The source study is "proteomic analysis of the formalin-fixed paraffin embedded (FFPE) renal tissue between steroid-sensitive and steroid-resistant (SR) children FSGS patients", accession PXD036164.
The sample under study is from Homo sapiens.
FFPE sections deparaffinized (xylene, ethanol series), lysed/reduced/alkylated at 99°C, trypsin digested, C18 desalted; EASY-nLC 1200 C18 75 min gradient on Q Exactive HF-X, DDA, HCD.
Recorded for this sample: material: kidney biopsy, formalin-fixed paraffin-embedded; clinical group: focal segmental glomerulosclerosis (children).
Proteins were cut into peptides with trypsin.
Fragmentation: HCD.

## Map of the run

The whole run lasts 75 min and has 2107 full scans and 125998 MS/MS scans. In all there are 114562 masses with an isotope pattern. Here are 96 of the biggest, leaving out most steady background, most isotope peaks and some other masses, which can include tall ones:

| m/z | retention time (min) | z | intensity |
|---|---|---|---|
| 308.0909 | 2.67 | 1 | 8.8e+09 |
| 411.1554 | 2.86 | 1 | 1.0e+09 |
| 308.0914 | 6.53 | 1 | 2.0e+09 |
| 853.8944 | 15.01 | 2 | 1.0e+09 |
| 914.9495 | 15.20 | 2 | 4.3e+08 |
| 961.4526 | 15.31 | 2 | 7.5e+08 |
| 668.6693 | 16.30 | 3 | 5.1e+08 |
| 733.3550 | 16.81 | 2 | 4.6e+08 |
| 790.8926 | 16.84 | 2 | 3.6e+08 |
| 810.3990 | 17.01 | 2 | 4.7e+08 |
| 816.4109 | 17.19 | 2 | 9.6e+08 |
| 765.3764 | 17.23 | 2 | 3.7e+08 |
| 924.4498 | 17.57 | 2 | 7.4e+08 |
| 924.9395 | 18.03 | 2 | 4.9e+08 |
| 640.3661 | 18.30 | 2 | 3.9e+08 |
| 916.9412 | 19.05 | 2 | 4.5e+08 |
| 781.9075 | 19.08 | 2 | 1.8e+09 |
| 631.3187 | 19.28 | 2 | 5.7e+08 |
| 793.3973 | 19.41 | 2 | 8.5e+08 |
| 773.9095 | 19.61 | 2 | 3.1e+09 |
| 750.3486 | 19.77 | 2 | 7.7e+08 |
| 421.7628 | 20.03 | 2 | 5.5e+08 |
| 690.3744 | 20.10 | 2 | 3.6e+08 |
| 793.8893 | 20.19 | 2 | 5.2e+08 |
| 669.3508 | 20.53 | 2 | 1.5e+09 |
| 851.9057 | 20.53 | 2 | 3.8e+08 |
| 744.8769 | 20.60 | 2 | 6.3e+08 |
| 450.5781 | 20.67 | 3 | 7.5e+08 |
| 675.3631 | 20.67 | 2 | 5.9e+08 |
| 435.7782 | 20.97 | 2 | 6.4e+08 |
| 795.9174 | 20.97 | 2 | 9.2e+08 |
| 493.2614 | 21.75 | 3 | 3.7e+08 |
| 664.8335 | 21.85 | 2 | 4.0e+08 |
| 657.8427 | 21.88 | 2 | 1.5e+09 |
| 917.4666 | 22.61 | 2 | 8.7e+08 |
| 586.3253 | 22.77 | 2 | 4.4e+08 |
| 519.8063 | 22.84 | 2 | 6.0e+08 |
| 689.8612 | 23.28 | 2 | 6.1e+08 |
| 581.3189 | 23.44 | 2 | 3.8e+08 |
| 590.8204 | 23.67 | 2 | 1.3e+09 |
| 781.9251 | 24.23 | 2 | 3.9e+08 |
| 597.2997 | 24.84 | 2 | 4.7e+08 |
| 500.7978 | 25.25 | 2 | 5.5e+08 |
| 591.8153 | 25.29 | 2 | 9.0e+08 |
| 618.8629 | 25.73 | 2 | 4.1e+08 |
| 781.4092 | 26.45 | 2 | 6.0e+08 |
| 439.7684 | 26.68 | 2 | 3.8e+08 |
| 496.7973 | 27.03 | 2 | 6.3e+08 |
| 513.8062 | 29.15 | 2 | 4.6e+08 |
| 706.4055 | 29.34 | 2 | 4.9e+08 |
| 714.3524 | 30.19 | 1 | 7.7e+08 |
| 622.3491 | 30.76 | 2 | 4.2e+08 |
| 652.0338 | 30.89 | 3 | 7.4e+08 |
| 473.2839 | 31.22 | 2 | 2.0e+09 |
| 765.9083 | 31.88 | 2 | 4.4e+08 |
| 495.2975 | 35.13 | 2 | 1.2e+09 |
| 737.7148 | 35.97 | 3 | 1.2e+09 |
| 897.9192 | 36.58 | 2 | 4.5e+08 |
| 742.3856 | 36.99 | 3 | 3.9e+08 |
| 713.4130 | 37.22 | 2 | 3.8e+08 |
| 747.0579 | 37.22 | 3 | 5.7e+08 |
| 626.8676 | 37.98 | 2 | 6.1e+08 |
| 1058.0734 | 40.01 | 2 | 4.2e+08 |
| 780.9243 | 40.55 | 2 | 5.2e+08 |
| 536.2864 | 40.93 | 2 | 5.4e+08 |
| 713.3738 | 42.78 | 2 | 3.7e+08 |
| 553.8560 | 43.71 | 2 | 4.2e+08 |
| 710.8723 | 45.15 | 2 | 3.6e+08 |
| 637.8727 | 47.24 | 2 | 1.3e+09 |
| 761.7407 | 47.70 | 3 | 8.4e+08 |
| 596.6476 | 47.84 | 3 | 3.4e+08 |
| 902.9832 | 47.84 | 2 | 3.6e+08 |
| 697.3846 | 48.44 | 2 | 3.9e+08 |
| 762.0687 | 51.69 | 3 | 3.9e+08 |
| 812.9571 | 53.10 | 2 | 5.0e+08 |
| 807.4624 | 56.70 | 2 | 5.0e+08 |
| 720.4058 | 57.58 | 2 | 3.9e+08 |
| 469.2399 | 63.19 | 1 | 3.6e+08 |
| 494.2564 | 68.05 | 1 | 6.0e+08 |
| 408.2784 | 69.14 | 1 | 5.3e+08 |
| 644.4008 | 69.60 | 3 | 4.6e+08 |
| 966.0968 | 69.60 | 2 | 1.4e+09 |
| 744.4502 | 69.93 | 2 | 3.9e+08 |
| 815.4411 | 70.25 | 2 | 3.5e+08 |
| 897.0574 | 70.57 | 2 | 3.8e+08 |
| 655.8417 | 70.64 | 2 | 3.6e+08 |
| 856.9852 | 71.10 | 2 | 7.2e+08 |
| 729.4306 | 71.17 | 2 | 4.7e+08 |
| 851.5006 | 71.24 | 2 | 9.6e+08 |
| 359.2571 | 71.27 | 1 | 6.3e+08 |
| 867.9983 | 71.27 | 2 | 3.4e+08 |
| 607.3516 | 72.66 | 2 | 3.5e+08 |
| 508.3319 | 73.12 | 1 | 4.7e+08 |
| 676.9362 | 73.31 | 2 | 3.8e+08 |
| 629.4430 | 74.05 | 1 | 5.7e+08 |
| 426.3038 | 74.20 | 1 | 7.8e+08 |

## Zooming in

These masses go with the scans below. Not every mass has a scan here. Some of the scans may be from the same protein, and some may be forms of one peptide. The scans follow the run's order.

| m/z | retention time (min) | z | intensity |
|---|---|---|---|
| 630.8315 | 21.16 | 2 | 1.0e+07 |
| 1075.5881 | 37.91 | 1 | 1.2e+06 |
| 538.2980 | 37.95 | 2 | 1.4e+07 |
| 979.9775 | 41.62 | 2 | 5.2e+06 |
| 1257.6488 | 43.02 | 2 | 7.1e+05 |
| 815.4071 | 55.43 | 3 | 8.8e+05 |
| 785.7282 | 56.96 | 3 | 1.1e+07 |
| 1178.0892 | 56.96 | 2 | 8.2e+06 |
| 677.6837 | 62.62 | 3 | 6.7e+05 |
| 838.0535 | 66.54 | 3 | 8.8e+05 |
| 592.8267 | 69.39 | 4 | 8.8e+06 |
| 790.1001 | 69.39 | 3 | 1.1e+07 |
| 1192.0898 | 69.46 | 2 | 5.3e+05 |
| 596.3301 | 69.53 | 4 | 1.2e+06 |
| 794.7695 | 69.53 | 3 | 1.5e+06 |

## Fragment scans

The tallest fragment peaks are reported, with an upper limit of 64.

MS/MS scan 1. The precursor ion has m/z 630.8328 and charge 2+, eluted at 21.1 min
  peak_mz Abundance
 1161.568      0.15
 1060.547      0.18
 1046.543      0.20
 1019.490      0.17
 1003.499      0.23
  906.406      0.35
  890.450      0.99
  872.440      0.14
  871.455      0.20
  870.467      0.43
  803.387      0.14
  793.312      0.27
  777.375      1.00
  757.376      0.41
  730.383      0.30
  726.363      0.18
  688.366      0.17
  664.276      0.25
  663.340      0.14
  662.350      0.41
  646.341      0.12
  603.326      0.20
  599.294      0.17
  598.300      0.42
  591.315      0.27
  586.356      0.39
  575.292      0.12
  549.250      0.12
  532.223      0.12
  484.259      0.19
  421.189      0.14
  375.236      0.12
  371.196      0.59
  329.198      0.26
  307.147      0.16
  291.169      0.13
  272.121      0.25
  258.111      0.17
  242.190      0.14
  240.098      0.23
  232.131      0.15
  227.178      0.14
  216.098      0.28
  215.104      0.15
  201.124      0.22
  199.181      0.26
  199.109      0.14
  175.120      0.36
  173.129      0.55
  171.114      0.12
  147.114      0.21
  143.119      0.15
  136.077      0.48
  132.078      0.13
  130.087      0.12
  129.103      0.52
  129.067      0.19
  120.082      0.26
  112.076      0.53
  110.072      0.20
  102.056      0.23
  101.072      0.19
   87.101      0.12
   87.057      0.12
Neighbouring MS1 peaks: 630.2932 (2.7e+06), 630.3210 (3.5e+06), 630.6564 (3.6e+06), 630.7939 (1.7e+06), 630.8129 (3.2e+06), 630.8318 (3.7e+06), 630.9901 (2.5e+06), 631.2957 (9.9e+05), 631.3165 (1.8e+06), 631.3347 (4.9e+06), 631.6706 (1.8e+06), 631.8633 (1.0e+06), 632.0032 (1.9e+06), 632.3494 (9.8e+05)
Ions assigned:
- y1, 175.12
- y3, 375.24
- y5, 591.32
- y6, 662.35
- y7, 777.38
- y8, 890.45
- y9, 1046.54
- y10, 1161.57
- b2, 215.10
- b3, 371.20
- b5, 599.29
- b7, 757.38
- y8-H2O, 872.44
- immonium E, 102.06
Leading candidate: VDK[Formyl]LDASESLR
Match confidence: fairly high, 90%

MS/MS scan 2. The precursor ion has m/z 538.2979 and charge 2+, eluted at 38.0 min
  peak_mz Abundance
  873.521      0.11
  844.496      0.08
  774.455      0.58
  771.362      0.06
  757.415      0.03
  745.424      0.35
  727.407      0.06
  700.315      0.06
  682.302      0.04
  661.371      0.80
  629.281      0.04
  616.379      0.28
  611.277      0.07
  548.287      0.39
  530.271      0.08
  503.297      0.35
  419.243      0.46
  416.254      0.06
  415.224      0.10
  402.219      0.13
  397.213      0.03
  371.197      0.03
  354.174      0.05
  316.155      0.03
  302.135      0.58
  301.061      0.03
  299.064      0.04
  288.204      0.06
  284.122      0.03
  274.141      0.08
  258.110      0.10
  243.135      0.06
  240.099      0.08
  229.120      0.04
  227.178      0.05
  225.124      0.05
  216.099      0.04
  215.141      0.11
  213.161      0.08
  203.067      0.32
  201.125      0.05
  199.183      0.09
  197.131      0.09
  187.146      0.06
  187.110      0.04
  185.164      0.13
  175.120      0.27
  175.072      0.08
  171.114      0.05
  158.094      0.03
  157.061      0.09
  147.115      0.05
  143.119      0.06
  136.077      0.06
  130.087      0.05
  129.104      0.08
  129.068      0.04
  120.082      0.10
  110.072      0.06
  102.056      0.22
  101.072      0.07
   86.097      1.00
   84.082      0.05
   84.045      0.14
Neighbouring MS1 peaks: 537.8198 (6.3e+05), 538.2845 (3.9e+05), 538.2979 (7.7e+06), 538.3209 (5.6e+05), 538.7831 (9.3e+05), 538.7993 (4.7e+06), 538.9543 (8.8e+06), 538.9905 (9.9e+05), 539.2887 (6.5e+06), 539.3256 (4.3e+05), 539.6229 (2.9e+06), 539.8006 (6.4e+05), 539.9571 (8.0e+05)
Ions assigned:
- y1, 175.12
- y3, 419.24
- y4, 548.29
- y5, 661.37
- y6, 774.46
- y7, 873.52
- b2, 203.07
- b3, 302.14
- b4, 415.22
- y1-NH3, 158.09
- y3-NH3, 402.22
- y4-H2O, 530.27
- b3-H2O, 284.12
- b4-H2O, 397.21
- a2, 175.07
- a3, 274.14
- int VL-CO, 185.16
- int LL-CO, 199.18
- int VL, 213.16
- int LE-CO, 215.14
- int LE-H2O, 225.12
- int LL, 227.18
- int LE, 243.14
- immonium E-H2O, 84.05
- immonium L/I, 86.10
- immonium E, 102.06
- immonium F, 120.08
Leading candidate: SDVLLEPFR
Match confidence: high, 99%

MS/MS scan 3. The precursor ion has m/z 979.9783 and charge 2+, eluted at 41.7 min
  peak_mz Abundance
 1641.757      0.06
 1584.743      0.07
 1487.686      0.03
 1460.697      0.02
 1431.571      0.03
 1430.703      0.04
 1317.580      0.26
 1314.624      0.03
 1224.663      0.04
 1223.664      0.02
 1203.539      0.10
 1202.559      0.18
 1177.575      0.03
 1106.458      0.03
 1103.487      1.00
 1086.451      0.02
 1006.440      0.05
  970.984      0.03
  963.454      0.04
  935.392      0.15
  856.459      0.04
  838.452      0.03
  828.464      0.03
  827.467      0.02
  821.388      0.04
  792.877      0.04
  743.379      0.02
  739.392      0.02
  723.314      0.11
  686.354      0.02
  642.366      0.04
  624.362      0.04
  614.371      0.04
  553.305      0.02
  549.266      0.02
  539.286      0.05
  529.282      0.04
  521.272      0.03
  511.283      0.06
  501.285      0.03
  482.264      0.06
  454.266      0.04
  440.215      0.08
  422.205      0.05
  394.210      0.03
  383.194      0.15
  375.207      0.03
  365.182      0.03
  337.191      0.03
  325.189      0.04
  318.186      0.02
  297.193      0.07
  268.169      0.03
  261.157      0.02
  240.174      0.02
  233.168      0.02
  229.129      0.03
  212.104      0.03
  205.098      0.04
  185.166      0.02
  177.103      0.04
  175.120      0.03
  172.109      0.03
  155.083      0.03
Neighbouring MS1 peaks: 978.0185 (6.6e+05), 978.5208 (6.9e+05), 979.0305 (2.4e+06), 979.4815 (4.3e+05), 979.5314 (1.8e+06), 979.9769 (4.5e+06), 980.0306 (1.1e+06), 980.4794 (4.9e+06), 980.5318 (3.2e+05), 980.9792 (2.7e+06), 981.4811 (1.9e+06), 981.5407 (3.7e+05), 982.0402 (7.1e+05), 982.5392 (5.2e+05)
Ions assigned: none
Leading candidate: no confident match

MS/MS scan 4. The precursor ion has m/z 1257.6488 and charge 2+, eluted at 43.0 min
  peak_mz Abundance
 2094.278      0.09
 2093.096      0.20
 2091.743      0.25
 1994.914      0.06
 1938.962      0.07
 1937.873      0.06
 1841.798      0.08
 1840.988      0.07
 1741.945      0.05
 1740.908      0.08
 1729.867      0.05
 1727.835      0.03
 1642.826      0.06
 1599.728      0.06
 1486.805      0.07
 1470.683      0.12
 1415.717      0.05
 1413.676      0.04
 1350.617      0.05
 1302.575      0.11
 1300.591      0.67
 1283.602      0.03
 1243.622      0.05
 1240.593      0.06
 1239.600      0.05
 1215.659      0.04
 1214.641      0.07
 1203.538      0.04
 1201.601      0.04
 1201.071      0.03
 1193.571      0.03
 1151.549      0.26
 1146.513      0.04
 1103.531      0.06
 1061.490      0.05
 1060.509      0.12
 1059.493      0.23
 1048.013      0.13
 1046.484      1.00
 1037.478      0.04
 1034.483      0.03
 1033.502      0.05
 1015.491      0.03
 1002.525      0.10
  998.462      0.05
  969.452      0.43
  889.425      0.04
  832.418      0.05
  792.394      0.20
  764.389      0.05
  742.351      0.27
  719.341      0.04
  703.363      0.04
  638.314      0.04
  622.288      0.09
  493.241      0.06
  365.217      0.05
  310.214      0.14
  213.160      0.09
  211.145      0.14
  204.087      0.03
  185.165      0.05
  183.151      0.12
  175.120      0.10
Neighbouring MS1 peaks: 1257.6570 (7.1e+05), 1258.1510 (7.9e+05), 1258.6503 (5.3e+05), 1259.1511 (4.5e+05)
Ions assigned:
- y1, 175.12
- y7, 742.35
- y8, 889.43
- y10, 1059.49
- y11, 1146.51
- y12, 1203.54
- y13, 1300.59
- y14, 1413.68
- y15, 1470.68
- y16, 1599.73
- y20, 1937.87
- y20²⁺, 969.45
- y21, 1994.91
- y22²⁺, 1046.48
- y24²⁺, 1151.55
- y25²⁺, 1201.07
- b2, 213.16
- b3, 310.21
- y22-H2O²⁺, 1037.48
- a2, 185.17
- int PL-CO, 183.15
- int PL, 211.15
- int PLPG, 365.22
- int PGPP[Oxidation]GA, 493.24
Leading candidate: IVPLPGPP[Oxidation]GAEGLPGSP[Oxidation]GFP[Oxidation]GPQGDR
Match confidence: medium, 65%
Also possible: anything else, very low, 35%

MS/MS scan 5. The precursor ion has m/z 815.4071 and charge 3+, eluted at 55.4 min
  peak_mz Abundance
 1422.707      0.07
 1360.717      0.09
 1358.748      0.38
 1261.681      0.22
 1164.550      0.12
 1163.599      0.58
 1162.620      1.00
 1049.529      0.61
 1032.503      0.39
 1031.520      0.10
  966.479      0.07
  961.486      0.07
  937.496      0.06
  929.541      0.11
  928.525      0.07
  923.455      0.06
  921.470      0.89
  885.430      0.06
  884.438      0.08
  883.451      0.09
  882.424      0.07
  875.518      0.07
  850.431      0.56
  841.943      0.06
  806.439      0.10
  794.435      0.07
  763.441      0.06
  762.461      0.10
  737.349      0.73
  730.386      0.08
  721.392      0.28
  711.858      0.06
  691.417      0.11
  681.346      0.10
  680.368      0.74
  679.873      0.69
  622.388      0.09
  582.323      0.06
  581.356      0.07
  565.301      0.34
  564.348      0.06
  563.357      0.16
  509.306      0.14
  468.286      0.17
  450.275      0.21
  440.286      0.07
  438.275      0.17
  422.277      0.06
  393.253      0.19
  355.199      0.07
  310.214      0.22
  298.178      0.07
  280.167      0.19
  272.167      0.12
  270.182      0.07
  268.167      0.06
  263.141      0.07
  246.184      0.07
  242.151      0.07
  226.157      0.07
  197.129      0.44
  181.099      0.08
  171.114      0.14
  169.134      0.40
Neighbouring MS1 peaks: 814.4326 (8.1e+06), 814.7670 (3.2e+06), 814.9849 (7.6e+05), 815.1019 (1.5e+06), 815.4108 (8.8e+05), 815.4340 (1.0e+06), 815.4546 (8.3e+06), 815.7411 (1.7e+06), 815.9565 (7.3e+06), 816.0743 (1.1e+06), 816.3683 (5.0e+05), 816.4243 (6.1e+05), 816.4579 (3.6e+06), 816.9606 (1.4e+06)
Ions assigned: none
Leading candidate: unknown

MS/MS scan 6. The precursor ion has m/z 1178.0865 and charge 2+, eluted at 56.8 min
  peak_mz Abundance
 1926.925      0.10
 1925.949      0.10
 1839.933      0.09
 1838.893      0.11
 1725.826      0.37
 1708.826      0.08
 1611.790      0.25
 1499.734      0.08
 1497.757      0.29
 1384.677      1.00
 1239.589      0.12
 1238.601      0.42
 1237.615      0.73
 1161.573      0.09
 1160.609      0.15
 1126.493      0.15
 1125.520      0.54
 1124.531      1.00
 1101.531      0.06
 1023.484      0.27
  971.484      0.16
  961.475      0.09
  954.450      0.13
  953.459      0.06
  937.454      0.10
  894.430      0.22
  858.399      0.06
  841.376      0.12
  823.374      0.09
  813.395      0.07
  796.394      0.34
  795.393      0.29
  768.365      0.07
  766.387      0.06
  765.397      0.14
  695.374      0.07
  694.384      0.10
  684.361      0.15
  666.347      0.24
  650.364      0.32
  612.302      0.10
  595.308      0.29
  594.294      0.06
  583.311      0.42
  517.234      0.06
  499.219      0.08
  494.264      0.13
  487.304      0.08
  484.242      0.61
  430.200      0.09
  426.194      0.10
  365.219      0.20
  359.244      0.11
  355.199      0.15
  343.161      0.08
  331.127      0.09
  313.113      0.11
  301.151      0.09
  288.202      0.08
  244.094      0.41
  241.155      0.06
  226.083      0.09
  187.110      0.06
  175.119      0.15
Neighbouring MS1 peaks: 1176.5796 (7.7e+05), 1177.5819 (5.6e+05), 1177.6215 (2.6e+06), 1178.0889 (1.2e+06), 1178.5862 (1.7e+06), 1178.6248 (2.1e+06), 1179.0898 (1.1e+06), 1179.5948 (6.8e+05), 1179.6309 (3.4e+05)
Ions assigned:
- y1, 175.12
- y2, 288.20
- y3, 359.24
- y4, 487.30
- y5, 650.36
- y6, 765.40
- y7, 894.43
- y8, 1023.48
- y9, 1124.53
- y10, 1237.62
- y11, 1384.68
- y12, 1497.76
- y13, 1611.79
- y14, 1725.83
- y15, 1838.89
- y16, 1925.95
- b2, 187.11
- b3, 301.15
- b4, 430.20
- b5, 517.23
- b8, 858.40
- b9, 971.48
- y14-NH3, 1708.83
- b5-H2O, 499.22
- b6-H2O, 612.30
- b8-NH3, 841.38
- b9-H2O, 953.46
- b9-NH3, 954.45
- b10-NH3, 1101.53
- int NE-H2O, 226.08
- int NE, 244.09
- int NES-H2O, 313.11
- int NES, 331.13
- int VNE, 343.16
Leading candidate: SVNESLNNLFITEEDYQALR
Match confidence: high, 99%

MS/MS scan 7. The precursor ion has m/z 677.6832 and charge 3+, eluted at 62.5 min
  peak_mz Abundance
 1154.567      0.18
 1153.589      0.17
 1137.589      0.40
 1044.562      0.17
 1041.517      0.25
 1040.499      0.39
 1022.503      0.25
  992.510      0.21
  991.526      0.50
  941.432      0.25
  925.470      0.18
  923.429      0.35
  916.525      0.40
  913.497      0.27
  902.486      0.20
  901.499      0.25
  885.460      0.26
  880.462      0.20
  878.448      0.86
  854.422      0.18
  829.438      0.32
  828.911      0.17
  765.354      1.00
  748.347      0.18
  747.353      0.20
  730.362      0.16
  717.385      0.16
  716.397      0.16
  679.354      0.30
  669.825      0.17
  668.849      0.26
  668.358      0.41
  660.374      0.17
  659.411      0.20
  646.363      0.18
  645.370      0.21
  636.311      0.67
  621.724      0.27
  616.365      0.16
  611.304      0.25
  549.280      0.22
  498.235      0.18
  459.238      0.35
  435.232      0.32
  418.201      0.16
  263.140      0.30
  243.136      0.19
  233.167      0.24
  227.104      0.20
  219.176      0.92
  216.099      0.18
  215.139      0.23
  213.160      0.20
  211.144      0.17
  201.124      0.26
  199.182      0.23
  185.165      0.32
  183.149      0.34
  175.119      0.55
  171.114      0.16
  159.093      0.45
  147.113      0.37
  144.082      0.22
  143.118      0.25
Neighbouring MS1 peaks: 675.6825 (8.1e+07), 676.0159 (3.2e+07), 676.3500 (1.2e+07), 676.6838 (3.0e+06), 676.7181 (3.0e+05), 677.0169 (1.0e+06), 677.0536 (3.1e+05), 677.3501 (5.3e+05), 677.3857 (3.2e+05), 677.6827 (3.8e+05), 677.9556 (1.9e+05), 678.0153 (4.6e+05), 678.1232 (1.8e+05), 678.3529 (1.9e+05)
Ions assigned:
- y1, 175.12
- y3, 435.23
- y4, 549.28
- y5, 636.31
- y6, 765.35
- y7, 878.45
- y8, 991.53
- y15²⁺, 880.46
- b5, 611.30
- b8, 941.43
- b9, 1040.50
- b10, 1153.59
- y3-NH3, 418.20
- y6-H2O, 747.35
- b8-H2O, 923.43
- b9-H2O, 1022.50
- immonium W, 159.09
Leading candidate: K[Formyl]DPELWGSVLLESNPYR
Match confidence: very low, 35%
Also possible: [Formyl]-KDPELWGSVLLESNPYR, very low, 30%; anything else, very low, 35%
The fragments leave the site open.

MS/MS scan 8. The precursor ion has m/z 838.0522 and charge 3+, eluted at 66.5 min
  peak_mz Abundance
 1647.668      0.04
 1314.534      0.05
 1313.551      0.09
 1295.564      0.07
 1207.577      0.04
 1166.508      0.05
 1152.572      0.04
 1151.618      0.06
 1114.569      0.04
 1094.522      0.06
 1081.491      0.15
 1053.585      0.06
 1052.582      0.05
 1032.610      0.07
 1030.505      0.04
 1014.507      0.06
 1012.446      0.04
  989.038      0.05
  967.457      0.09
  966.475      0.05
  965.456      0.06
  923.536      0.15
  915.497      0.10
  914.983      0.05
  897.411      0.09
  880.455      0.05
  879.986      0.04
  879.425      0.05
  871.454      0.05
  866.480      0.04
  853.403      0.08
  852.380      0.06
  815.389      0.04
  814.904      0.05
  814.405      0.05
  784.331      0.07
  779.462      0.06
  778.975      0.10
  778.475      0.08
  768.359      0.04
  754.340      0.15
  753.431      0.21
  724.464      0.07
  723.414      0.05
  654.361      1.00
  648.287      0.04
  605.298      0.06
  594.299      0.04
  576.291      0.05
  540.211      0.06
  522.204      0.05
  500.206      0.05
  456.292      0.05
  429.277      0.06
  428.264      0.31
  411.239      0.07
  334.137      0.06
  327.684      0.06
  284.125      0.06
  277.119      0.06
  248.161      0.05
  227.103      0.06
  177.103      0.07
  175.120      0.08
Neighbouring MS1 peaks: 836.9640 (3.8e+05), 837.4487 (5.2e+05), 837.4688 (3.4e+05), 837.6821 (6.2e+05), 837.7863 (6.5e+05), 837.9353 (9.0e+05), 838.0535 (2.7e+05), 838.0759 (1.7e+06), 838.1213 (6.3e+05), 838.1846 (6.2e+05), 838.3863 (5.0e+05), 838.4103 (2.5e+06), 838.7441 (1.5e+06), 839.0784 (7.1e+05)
Ions assigned:
- y1, 175.12
- y5, 594.30
- y6, 754.34
- y7, 853.40
- y8, 967.46
- y9, 1081.49
- b4, 540.21
- b6, 784.33
- b7, 897.41
- y5-H2O, 576.29
- b4-H2O, 522.20
- b7-H2O, 879.43
- a1, 177.10
Leading candidate: [Carbamidomethyl]-FSTM[Oxidation]PFLFC[Carbamidomethyl]NINNVC[Carbamidomethyl]NFASR
Match confidence: very low, 35%
Also possible: anything else, medium, 65%

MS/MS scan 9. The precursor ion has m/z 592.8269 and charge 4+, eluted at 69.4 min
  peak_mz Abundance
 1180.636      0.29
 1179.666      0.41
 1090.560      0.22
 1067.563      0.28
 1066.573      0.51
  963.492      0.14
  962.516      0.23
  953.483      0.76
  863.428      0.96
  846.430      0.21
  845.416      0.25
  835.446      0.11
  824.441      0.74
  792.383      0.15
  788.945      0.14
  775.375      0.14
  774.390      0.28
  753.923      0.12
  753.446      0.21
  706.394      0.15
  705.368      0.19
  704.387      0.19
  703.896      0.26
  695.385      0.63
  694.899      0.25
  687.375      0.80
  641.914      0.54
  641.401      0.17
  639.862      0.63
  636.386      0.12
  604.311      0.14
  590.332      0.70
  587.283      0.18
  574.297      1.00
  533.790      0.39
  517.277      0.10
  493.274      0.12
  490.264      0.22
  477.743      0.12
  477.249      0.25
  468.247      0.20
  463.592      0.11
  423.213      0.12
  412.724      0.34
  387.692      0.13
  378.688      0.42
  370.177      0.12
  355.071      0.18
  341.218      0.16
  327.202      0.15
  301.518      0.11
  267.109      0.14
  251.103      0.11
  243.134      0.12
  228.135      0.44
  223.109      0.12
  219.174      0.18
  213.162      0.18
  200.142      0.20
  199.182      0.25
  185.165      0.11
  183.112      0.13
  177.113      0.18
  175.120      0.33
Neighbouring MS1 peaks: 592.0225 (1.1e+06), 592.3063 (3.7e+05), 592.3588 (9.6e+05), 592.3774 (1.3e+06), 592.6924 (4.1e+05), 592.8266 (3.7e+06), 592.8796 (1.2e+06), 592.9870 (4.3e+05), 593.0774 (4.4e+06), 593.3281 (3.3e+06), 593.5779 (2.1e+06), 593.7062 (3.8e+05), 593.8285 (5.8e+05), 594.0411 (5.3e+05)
Ions assigned:
- y1, 175.12
- y4, 517.28
- y5, 574.30
- y6, 687.38
- y7, 824.44
- y7²⁺, 412.72
- y8, 953.48
- y8²⁺, 477.25
- y9, 1066.57
- y9²⁺, 533.79
- y10, 1179.67
- y10²⁺, 590.33
- y11²⁺, 639.86
- y12²⁺, 703.90
- y14²⁺, 788.95
- b4, 490.26
- b5, 604.31
- b6, 705.37
- b7, 792.38
- b8, 863.43
- b10, 1090.56
- y8-H2O²⁺, 468.25
- y12-H2O²⁺, 694.90
- y12-NH3²⁺, 695.39
- b5-NH3, 587.28
- b7-H2O, 774.39
- b7-NH3, 775.38
- b7-H2O²⁺, 387.69
- b8-H2O, 845.42
- b8-H2O²⁺, 423.21
- int VL-CO, 185.17
- int VQ-CO, 200.14
- int VL, 213.16
- int VQ, 228.14
- int IE, 243.13
- int EH, 267.11
- int VQV, 327.20
- int QVL, 341.22
Leading candidate: KFDVNTSAVQVLIEHIGNLDR
Match confidence: high, 99%

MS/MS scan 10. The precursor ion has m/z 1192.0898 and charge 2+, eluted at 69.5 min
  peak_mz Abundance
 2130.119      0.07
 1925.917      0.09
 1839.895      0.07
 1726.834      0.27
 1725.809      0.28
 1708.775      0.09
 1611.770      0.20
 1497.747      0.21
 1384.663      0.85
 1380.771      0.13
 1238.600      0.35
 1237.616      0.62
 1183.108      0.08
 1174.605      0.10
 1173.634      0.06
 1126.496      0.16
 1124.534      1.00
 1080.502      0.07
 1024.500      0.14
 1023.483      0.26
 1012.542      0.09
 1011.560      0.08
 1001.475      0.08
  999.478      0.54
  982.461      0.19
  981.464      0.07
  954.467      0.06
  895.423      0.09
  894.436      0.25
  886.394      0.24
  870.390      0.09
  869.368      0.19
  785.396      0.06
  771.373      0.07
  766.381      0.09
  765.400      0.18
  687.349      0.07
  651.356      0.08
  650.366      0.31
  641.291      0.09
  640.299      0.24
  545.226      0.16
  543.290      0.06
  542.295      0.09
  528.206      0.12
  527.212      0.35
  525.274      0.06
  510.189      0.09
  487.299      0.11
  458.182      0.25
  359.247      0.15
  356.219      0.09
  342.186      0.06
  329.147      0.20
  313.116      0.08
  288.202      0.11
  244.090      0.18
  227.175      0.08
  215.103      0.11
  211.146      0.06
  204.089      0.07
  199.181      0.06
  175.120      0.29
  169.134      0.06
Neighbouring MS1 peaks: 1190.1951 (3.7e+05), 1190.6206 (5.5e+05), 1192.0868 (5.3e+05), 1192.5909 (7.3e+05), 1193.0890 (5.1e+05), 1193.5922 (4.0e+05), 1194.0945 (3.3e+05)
Against scan 6, this peptide measures about 28.01 Da heavier. Shared peaks include that scan's y6, y7, y8, y9, y10, y11, y12 and y13. Shifted by that mass: scan 6's b8 to 886.39, b9 to 999.48.
Ions assigned:
- y1, 175.12
- y2, 288.20
- y3, 359.25
- y4, 487.30
- y5, 650.37
- y6, 765.40
- y7, 894.44
- y8, 1023.48
- y9, 1124.53
- y10, 1237.62
- y11, 1384.66
- y12, 1497.75
- y13, 1611.77
- b2, 215.10
- b3, 329.15
- b4, 458.18
- b5, 545.23
- b8, 886.39
- b9, 999.48
- y16-H2O²⁺, 954.47
- b5-H2O, 527.21
- b6-H2O, 640.30
- b8-NH3, 869.37
- b9-H2O, 981.46
- b9-NH3, 982.46
Leading candidate: [Formyl]-SVNESLNNLFITEEDYQALR
Match confidence: fairly high, 85%
Also possible: anything else, very low, 15%

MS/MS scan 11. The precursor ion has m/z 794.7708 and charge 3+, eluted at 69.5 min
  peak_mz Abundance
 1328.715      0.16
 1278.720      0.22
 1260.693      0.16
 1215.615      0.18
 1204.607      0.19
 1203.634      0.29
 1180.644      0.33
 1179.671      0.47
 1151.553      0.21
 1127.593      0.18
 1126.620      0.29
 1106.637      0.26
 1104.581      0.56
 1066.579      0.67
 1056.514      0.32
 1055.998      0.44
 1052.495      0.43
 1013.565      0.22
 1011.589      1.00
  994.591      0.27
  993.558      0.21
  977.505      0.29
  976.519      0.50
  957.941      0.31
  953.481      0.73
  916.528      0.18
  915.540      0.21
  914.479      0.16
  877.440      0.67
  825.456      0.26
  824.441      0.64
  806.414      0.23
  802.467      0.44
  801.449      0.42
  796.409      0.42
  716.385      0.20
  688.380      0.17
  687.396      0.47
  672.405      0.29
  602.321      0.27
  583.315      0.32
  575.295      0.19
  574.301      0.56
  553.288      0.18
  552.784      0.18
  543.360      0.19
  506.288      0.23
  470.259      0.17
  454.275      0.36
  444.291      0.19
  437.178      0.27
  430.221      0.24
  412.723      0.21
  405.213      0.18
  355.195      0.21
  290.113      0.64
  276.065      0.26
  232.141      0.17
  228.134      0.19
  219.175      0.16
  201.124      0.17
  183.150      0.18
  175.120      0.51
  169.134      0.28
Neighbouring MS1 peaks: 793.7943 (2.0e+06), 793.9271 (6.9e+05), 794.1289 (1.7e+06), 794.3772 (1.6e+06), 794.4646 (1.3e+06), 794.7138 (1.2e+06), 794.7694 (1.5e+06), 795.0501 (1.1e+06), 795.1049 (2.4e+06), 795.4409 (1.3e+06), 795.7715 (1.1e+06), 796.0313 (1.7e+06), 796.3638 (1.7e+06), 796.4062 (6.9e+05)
Ions assigned: none
Leading candidate: no peptide assigned

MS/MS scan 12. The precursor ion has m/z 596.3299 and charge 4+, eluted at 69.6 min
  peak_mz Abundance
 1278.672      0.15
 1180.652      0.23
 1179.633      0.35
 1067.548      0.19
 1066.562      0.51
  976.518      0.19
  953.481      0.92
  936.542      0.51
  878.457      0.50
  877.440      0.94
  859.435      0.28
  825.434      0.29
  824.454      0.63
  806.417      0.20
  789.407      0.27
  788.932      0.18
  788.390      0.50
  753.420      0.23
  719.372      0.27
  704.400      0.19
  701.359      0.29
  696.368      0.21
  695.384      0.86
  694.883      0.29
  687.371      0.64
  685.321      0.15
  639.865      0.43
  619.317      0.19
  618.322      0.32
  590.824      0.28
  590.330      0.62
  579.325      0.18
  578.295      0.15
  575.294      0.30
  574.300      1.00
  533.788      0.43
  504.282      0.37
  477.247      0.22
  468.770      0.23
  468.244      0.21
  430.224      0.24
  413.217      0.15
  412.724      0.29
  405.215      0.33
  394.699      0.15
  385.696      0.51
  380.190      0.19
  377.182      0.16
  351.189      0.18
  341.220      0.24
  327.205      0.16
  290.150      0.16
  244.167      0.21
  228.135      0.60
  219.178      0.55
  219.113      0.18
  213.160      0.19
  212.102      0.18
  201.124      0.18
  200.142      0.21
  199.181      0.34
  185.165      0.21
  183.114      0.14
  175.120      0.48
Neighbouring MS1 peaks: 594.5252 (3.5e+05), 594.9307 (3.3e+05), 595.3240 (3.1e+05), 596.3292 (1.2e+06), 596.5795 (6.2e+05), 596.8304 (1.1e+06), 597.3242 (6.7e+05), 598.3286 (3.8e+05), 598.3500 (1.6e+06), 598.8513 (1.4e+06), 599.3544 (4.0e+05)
Against scan 9, the neutral mass is about 14.01 Da heavier. Recurring here: that scan's y7²⁺, y8, y8²⁺, y9, y9²⁺, y10²⁺, y11²⁺ and y14²⁺. Moved by the same mass: scan 9's b4 to 504.28, b5 to 618.32, b6 to 719.37, b8 to 877.44.
Ions assigned:
- y1, 175.12
- y2, 290.15
- y5, 574.30
- y6, 687.37
- y7, 824.45
- y7²⁺, 412.72
- y8, 953.48
- y8²⁺, 477.25
- y9, 1066.56
- y9²⁺, 533.79
- y10, 1179.63
- y10²⁺, 590.33
- y11²⁺, 639.87
- y13²⁺, 753.42
- y14²⁺, 788.93
- b3, 405.22
- b4, 504.28
- b5, 618.32
- b6, 719.37
- b7, 806.42
- b8, 877.44
- b9, 976.52
- y8-H2O²⁺, 468.24
- y12-H2O²⁺, 694.88
- y12-NH3²⁺, 695.38
- b6-H2O, 701.36
- b6-H2O²⁺, 351.19
- b7-H2O, 788.39
- b7-H2O²⁺, 394.70
- b8-H2O, 859.44
- b8-H2O²⁺, 430.22
- int VL-CO, 185.17
- int VL, 213.16
- int VQ, 228.14
- int VQV, 327.21
- int QVL, 341.22
Leading candidate: K[Methyl]FDVNTSAVQVLIEHIGNLDR
Match confidence: medium, 70%
Also possible: KFD[Methyl]VNTSAVQVLIEHIGNLDR, very low, 20%
The fragments leave the site open.

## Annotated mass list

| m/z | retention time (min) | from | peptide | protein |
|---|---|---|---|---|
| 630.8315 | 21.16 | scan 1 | VDK[Formyl]LDASESLR | CLTC |
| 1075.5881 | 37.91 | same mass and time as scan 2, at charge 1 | SDVLLEPFR | AMACR |
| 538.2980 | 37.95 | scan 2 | SDVLLEPFR | AMACR |
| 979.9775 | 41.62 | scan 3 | unknown | - |
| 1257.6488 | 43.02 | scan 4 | IVPLPGPP[Oxidation]GAEGLPGSP[Oxidation]GFP[Oxidation]GPQGDR (uncertain) | COL4A1, if the peptide is right |
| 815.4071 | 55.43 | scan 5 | unknown | - |
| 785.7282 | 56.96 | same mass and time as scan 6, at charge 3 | SVNESLNNLFITEEDYQALR | CLTC |
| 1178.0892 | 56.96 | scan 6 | SVNESLNNLFITEEDYQALR | CLTC |
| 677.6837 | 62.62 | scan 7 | K[Formyl]DPELWGSVLLESNPYR (only a guess) | CLTC, if the peptide is right |
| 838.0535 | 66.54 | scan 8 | [Carbamidomethyl]-FSTM[Oxidation]PFLFC[Carbamidomethyl]NINNVC[Carbamidomethyl]NFASR (only a guess) | COL4A1, if the peptide is right |
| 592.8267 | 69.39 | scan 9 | KFDVNTSAVQVLIEHIGNLDR | CLTC |
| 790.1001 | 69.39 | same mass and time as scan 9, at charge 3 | KFDVNTSAVQVLIEHIGNLDR | CLTC |
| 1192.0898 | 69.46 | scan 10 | [Formyl]-SVNESLNNLFITEEDYQALR | CLTC |
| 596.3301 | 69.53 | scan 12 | K[Methyl]FDVNTSAVQVLIEHIGNLDR (site uncertain) | CLTC |
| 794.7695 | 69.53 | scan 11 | unknown | - |

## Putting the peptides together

- Scans 1, 6, 9, 10 and 12: 3 peptides of Clathrin heavy chain 1 (CLTC, Q00610). These scans cover residues 1074-1094, 1462-1481 and 1610-1620 of its 1675 residues. Scan 7 may belong here too.